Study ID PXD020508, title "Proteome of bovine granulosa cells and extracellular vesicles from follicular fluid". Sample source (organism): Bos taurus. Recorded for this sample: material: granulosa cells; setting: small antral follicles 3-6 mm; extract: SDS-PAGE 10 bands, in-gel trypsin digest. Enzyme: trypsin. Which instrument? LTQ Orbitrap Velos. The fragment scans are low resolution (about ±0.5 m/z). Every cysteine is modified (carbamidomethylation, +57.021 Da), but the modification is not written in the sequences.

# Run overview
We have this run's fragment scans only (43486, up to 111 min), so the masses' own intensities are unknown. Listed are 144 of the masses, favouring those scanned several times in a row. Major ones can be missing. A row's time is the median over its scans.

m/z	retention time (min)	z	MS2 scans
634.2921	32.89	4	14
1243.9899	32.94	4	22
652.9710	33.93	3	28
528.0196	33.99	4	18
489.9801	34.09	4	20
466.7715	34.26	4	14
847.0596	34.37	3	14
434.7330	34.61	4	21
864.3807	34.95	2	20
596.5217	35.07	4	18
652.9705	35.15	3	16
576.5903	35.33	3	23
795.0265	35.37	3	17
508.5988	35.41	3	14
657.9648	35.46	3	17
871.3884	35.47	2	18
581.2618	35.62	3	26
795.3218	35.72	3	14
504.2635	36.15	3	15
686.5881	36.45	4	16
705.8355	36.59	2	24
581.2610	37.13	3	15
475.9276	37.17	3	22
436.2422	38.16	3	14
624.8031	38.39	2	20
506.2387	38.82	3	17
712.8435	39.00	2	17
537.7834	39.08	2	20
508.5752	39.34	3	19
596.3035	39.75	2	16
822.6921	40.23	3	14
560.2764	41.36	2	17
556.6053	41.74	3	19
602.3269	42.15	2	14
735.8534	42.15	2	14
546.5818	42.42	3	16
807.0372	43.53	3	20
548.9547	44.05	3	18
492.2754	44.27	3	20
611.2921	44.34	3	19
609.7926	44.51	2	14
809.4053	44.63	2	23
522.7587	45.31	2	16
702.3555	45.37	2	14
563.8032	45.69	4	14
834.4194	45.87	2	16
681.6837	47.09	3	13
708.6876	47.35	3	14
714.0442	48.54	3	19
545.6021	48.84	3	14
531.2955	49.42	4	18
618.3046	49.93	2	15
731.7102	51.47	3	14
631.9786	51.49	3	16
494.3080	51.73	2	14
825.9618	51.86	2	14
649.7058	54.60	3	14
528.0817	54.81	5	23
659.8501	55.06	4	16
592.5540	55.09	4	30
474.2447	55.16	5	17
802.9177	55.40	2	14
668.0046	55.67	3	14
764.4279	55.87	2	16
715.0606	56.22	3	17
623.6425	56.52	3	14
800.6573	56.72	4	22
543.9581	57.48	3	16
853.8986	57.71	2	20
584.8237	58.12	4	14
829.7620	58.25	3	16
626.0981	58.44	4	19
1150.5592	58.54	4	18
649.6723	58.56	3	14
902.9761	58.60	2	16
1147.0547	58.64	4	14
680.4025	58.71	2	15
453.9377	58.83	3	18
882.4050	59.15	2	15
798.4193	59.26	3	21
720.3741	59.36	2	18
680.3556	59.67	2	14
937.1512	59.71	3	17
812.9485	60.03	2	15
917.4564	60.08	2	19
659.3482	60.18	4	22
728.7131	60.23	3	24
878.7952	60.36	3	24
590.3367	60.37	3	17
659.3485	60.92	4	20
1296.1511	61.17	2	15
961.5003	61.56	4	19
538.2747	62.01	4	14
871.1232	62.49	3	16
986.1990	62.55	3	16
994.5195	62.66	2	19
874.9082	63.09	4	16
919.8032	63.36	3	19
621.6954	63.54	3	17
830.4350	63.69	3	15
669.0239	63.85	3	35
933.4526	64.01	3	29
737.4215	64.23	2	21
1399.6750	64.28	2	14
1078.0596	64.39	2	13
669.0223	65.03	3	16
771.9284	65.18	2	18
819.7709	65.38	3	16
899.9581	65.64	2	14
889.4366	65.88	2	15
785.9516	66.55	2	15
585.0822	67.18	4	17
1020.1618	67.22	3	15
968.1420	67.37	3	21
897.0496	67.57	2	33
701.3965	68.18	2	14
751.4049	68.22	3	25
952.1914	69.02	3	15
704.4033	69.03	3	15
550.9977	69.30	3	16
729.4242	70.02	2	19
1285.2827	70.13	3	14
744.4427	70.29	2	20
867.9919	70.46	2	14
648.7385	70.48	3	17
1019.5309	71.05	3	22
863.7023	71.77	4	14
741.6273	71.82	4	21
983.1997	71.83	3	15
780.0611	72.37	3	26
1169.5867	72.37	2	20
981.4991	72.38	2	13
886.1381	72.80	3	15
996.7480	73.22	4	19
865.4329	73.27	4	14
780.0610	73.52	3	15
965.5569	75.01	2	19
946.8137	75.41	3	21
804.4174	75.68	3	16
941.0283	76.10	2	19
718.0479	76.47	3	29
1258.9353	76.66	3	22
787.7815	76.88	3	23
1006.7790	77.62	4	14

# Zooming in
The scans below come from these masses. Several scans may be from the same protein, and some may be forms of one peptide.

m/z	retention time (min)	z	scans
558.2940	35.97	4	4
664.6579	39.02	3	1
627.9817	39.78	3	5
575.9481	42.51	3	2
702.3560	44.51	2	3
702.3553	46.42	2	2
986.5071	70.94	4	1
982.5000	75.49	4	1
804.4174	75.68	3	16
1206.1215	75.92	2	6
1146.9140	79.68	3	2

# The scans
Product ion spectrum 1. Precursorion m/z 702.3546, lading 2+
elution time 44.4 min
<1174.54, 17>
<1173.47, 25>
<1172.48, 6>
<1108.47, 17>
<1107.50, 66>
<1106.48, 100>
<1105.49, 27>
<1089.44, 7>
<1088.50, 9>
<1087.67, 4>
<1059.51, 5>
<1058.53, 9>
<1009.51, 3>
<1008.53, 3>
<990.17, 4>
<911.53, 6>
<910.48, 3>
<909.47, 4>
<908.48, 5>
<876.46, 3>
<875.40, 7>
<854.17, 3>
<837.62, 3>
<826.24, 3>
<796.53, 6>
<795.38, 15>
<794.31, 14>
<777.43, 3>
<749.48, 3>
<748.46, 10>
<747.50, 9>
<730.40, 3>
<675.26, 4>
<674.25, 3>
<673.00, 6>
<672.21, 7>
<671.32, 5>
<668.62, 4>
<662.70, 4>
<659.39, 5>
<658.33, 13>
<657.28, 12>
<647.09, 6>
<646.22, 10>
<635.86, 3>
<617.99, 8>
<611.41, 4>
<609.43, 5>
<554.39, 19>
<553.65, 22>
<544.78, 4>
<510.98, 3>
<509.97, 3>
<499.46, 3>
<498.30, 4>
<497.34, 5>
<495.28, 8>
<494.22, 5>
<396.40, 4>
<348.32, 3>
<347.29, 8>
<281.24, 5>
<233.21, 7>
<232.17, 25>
Putative peptide: AWHDVDALFTTK
ID confidence: 70%
Labelled peaks: 795.38 (y7 or b7), 908.48 (b8), 1009.51 (y9)

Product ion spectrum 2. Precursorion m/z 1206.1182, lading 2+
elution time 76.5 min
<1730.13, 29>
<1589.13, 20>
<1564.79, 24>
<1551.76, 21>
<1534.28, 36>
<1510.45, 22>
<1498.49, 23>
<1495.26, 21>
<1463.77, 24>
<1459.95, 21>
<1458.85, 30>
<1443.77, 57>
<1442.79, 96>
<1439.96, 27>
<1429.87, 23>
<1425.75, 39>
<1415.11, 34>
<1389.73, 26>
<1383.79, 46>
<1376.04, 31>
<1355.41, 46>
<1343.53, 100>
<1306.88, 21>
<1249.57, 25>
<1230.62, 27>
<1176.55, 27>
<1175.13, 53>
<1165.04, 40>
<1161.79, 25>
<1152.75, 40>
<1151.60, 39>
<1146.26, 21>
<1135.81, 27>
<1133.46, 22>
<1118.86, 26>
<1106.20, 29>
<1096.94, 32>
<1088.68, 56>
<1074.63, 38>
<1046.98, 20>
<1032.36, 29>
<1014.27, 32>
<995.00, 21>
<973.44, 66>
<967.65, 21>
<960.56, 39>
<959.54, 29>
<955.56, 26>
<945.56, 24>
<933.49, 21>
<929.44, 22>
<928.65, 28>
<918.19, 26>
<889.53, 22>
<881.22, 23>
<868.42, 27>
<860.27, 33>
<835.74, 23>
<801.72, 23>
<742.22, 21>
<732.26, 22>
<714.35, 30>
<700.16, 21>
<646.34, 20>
Putative peptide: ISEESDAKLKEIVTNFLAGFEA
ID confidence: 99%
Labelled peaks: 714.35 (b7-H2O), 732.26 (b7), 860.27 (b8), 868.42 (y8), 933.49 (y17^2), 945.56 (a9), 955.56 (b9-H2O), 973.44 (b9), 1106.20 (y20^2), 1230.62 (b11), 1343.53 (b12), 1442.79 (b13), 1443.77 (b13+i), 1551.76 (y14)

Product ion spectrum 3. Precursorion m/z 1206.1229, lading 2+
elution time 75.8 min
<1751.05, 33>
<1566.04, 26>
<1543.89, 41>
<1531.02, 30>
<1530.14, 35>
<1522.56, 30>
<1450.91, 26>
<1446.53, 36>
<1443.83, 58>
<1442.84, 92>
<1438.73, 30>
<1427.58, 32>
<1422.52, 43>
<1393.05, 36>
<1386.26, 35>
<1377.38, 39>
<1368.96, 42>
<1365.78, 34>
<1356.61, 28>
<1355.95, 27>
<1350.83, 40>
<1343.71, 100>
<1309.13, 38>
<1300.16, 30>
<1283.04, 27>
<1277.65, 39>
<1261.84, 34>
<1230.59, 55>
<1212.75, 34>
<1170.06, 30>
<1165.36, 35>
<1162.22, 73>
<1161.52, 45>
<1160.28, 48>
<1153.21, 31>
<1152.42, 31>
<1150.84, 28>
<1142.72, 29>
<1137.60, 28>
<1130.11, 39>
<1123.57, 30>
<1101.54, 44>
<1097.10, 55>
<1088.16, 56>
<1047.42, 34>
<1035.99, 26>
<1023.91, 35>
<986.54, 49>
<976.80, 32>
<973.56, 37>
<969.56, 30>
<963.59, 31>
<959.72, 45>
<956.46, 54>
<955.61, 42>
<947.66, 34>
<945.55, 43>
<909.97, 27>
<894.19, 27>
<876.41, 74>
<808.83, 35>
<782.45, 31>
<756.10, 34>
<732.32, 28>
Same precursor as scan 2. Recurring here: that scan's b7, b9, b11, b12 and b13.
Putative peptide: ISEESDAKLKEIVTNFLAGFEA
ID confidence: 99%
Labelled peaks: 732.32 (b7), 894.19 (b16-H2O^2), 956.46 (b9-NH3), 969.56 (y9), 973.56 (b9), 1101.54 (b10), 1230.59 (b11), 1343.71 (b12), 1438.73 (y13), 1442.84 (b13), 1443.83 (b13+i), 1543.89 (b14), 1751.05 (y16)

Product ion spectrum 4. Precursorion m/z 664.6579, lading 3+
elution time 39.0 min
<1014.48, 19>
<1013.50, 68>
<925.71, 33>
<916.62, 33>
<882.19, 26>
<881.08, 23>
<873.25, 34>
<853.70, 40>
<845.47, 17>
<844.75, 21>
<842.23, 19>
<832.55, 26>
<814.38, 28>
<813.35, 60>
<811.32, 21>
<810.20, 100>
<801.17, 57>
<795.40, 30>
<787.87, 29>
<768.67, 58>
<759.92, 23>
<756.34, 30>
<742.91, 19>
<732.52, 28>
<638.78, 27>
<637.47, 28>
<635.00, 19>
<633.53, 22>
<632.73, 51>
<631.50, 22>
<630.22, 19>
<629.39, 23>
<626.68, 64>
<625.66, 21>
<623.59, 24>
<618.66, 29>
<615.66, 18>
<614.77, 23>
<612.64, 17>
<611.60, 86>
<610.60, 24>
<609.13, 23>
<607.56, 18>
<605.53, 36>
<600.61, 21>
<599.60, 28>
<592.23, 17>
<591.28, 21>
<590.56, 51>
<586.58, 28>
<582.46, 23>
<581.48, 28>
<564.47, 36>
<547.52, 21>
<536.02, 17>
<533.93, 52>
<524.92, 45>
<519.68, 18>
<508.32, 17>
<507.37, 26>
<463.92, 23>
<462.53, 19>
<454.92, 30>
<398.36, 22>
Putative peptide: AASGSPARPATVLGTM[Oxidation]EM[Oxidation]GR
ID confidence: 98%
Labelled peaks: 463.92 (y8^2), 533.93 (b12^2), 590.56 (b13^2), 599.60 (y11^2), 742.91 (b16^2), 756.34 (y6), 795.40 (b9), 810.20 (y15^2), 813.35 (y7), 814.38 (y7+i), 853.70 (y16^2), 881.08 (b18^2), 882.19 (y17^2), 925.71 (y18^2)

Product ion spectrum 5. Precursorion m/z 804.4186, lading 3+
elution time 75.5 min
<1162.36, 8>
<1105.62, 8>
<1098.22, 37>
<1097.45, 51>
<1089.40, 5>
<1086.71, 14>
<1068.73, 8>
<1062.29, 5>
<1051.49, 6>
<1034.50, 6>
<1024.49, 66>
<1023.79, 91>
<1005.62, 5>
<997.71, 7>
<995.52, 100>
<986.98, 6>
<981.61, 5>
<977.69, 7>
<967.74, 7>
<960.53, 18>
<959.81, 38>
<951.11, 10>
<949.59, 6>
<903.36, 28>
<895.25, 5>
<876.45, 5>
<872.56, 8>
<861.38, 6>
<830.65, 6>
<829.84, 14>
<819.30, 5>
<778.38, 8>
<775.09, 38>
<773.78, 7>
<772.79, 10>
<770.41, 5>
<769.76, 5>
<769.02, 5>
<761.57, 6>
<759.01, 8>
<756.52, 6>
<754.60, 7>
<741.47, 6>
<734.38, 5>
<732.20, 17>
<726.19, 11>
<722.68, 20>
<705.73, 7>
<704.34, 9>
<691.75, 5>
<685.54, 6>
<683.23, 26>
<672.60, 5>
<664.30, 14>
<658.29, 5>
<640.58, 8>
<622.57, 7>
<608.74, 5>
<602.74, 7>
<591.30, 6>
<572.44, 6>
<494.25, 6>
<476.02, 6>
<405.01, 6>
Putative peptide: ISEESDAKLKEIVTNFLAGFEA
ID confidence: 98%
Labelled peaks: 494.25 (y5), 672.60 (b12^2), 704.34 (a7), 772.79 (b14^2), 775.09 (b21^3), 829.84 (b15^2), 903.36 (b16^2), 959.81 (b17^2), 995.52 (b18^2), 1023.79 (b19^2), 1051.49 (y10-NH3), 1097.45 (b20^2)

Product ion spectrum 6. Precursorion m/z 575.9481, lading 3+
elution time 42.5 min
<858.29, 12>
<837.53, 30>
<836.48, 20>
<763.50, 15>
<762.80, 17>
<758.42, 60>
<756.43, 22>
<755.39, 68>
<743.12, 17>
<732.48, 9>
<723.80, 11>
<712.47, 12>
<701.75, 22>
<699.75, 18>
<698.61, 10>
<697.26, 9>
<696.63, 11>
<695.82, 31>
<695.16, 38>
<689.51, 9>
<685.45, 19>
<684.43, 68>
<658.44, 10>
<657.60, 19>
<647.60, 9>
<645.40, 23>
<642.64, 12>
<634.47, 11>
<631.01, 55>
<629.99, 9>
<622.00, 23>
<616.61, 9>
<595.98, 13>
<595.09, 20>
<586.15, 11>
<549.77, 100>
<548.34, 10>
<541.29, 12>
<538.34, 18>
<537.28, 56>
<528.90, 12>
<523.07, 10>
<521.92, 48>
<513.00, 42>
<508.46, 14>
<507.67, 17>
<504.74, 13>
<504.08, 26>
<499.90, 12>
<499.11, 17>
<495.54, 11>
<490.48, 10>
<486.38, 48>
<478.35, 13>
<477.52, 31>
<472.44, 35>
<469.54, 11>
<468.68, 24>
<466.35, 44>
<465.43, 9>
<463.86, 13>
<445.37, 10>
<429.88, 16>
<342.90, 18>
Putative peptide: SNEQRQDIAFAYQR
ID confidence: 99%
Labelled peaks: 429.88 (b7^2), 466.35 (y3), 486.38 (b8^2), 521.92 (b9^2), 537.28 (y4), 538.34 (y4+i), 631.01 (b11^2), 634.47 (y10^2), 684.43 (y5), 685.45 (y5+i), 698.61 (y11^2), 712.47 (b12^2), 755.39 (y6), 756.43 (y6+i), 858.29 (b7)

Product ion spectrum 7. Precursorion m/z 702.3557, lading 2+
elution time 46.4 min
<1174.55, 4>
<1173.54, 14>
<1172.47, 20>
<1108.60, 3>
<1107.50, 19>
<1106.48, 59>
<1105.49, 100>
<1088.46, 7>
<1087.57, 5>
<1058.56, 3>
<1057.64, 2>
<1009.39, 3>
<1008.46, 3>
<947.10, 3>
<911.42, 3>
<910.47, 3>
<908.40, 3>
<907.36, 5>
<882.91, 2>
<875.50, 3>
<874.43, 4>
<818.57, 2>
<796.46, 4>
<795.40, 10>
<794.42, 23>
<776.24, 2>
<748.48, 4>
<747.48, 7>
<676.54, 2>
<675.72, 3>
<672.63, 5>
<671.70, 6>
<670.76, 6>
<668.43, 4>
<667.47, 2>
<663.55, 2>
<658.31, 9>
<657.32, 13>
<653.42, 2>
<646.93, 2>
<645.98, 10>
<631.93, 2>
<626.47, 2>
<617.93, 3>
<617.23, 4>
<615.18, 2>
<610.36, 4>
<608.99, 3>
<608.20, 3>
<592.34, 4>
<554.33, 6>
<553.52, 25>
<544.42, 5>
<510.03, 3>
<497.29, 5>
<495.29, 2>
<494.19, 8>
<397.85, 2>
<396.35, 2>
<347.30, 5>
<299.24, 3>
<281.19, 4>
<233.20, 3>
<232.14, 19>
Putative peptide: AWHDVDALFTTK
ID confidence: 45%
Other possibilities: LWVMHGAVMFGR (5%)
Labelled peaks, assuming the first: no assignments

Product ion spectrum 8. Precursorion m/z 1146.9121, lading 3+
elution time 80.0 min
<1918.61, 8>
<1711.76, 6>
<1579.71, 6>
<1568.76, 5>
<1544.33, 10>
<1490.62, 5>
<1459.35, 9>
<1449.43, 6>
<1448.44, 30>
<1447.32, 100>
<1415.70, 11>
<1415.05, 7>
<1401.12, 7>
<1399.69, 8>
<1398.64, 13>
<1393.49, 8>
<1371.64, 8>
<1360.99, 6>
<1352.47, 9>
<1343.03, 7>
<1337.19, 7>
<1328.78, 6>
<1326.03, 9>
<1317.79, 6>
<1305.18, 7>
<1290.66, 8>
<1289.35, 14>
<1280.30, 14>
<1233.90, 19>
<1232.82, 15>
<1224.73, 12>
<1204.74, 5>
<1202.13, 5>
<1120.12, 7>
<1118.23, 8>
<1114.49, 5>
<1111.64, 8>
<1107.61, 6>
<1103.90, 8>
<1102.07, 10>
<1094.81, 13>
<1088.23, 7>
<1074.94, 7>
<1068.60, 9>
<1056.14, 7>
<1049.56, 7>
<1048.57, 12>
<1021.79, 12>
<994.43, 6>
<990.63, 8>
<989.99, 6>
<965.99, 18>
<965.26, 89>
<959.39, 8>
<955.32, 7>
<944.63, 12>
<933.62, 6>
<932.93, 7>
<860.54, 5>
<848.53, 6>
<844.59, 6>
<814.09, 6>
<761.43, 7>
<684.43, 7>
Putative peptide: [Gln->pyro-Glu]-QGQYSPM[Oxidation]AIEEQVAVIYAGVRGYLDKLEPSK
ID confidence: 60%
Labelled peaks: 684.43 (y6-NH3), 848.53 (y15^2), 965.26 (y26^3), 1048.57 (y28^3), 1094.81 (y20-H2O^2), 1103.90 (y20^2), 1232.82 (y22^2), 1280.30 (y23-H2O^2), 1289.35 (y23^2), 1398.64 (y25^2)

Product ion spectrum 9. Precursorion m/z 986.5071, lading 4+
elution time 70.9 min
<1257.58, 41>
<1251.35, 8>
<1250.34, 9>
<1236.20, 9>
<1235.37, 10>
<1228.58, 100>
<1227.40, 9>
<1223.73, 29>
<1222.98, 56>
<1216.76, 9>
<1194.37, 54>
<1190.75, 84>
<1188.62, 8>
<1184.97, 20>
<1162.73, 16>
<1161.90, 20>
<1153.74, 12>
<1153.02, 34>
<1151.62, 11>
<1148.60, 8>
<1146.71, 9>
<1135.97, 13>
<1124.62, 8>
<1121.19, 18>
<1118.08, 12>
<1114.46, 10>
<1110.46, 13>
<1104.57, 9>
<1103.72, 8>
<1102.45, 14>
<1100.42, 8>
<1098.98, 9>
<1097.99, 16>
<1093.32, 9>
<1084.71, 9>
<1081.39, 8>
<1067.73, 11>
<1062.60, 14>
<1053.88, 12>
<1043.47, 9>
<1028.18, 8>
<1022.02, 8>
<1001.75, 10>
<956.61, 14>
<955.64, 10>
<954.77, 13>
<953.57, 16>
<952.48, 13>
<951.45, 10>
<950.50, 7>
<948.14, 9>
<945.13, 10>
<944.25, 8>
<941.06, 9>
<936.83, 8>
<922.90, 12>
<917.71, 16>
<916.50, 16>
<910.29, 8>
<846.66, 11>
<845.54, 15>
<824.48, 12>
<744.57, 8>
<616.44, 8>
Putative peptide: QVAGTM[Oxidation]KLELAQYREVAAFAQFGSDLDAATQQLLSR
ID confidence: 90%
Labelled peaks: 616.44 (y5), 744.57 (y6), 845.54 (y7 or b8), 910.29 (b25^3), 916.50 (y8), 917.71 (b16^2), 1102.45 (y10), 1161.90 (b21^2), 1190.75 (b33^3 or y32-H2O^3), 1235.37 (b22^2)

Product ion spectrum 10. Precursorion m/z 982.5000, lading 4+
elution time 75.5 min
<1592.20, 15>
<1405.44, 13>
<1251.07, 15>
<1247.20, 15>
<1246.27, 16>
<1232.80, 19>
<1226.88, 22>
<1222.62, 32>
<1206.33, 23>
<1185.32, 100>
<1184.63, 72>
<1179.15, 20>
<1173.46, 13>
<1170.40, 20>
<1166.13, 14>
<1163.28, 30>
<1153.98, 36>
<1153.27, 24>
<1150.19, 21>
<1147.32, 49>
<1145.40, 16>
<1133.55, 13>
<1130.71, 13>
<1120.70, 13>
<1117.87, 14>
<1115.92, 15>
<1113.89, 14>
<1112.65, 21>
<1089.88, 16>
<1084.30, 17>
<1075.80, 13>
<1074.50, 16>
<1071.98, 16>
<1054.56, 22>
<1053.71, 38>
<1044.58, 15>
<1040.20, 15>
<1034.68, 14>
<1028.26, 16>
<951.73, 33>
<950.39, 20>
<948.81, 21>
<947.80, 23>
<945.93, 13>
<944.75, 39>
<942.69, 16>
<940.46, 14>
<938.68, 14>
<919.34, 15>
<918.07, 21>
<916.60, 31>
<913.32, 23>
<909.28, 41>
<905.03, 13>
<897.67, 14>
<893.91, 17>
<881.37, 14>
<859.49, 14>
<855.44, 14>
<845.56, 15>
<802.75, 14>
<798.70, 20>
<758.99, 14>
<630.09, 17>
Relative to scan 9, this peptide measures about 16.03 Da lighter. The peaks in common include that scan's y8. Moved by the same mass, divided by the ion's charge: that scan's b21^2 to 1153.98, b25^3 to 905.03.
Putative peptide: QVAGTMKLELAQYREVAAFAQFGSDLDAATQQLLSR
ID confidence: 90%
Labelled peaks: 845.56 (y7), 905.03 (b25^3), 916.60 (y8), 940.46 (b9-H2O), 942.69 (b26^3), 1053.71 (b10-H2O or b19^2), 1089.88 (b20^2), 1147.32 (b32^3), 1153.98 (b21^2), 1185.32 (b33^3), 1222.62 (b34^3), 1592.20 (b30^2)

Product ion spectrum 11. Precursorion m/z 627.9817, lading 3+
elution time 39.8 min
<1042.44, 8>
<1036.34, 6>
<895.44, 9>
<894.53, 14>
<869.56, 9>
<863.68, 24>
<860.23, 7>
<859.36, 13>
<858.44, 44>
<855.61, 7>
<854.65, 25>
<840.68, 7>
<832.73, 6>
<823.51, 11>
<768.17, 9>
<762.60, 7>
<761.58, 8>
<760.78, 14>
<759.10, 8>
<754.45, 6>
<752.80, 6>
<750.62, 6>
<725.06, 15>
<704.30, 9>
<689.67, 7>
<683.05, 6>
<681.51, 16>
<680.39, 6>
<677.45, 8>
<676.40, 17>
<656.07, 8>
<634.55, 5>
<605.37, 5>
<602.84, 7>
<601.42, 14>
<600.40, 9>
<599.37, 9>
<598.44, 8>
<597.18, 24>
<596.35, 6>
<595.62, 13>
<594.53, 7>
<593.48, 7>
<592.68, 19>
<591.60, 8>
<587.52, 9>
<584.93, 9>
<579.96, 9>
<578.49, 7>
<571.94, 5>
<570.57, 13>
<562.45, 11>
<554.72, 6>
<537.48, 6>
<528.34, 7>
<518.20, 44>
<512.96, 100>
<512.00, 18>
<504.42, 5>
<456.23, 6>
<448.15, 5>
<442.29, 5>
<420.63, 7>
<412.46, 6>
Putative peptide: SNEQRQDIAFAYQRR
ID confidence: 99%
Labelled peaks: 456.23 (y7^2), 512.96 (y8^2), 518.20 (y12^3), 570.57 (y9^2), 595.62 (b10^2), 597.18 (b5-H2O), 599.37 (y14^3), 634.55 (y10^2), 676.40 (y5-NH3), 677.45 (y5-NH3+i), 823.51 (y6-NH3), 854.65 (b14^2), 858.44 (b7), 859.36 (b7+i), 1042.44 (b9)

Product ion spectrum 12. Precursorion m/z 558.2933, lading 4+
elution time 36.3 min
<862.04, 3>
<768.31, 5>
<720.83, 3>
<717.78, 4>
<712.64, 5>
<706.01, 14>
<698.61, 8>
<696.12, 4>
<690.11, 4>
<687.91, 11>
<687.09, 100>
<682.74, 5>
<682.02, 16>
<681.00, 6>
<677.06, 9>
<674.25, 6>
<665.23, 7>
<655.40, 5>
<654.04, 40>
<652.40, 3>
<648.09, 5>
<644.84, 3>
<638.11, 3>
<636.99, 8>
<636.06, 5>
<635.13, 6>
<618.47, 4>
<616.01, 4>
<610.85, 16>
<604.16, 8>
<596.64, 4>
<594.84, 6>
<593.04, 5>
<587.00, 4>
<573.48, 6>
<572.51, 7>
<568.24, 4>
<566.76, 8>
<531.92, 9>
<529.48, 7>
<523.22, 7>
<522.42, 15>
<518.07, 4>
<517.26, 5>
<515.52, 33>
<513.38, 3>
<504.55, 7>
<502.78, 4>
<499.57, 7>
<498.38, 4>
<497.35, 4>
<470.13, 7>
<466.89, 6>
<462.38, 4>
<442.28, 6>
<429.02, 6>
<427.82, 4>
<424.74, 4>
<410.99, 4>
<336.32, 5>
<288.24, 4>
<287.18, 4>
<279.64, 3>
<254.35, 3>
Putative peptide: SQPISCEGVVESTALVVWLR
ID confidence: 90%
Labelled peaks: 513.38 (b5), 706.01 (y13-H2O^2)

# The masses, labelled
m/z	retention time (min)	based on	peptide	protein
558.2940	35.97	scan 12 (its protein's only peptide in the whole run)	SQPISCEGVVESTALVVWLR	PDILT (rests on one peptide)
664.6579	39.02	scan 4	AASGSPARPATVLGTM[Oxidation]EM[Oxidation]GR	AKR7A2
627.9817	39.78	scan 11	SNEQRQDIAFAYQRR	ANXA2
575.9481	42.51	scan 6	SNEQRQDIAFAYQR	ANXA2
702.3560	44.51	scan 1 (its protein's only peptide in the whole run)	AWHDVDALFTTK (uncertain)	VIPAS39, if the peptide is right (rests on one peptide)
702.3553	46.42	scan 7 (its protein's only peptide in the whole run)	AWHDVDALFTTK (only a guess)	VIPAS39, if the peptide is right (rests on one peptide)
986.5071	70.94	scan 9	QVAGTM[Oxidation]KLELAQYREVAAFAQFGSDLDAATQQLLSR	ATP5F1A
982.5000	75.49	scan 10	QVAGTMKLELAQYREVAAFAQFGSDLDAATQQLLSR	ATP5F1A
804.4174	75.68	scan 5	ISEESDAKLKEIVTNFLAGFEA	ATP5F1A
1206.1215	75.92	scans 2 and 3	ISEESDAKLKEIVTNFLAGFEA	ATP5F1A
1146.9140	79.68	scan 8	[Gln->pyro-Glu]-QGQYSPM[Oxidation]AIEEQVAVIYAGVRGYLDKLEPSK (uncertain)	ATP5F1A, if the peptide is right

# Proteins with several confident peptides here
- Scans 2, 3, 5, 9 and 10: 2 peptides of ATP synthase F(1) complex subunit alpha, mitochondrial (ATP5F1A, P19483). These scans cover residues 428-463 and 532-553 of its 553 residues. Scan 8 may belong here too.
- Scans 6 and 11: 2 peptides of Annexin A2 (ANXA2, P04272). These scans cover residues 64-78 of its 339 residues.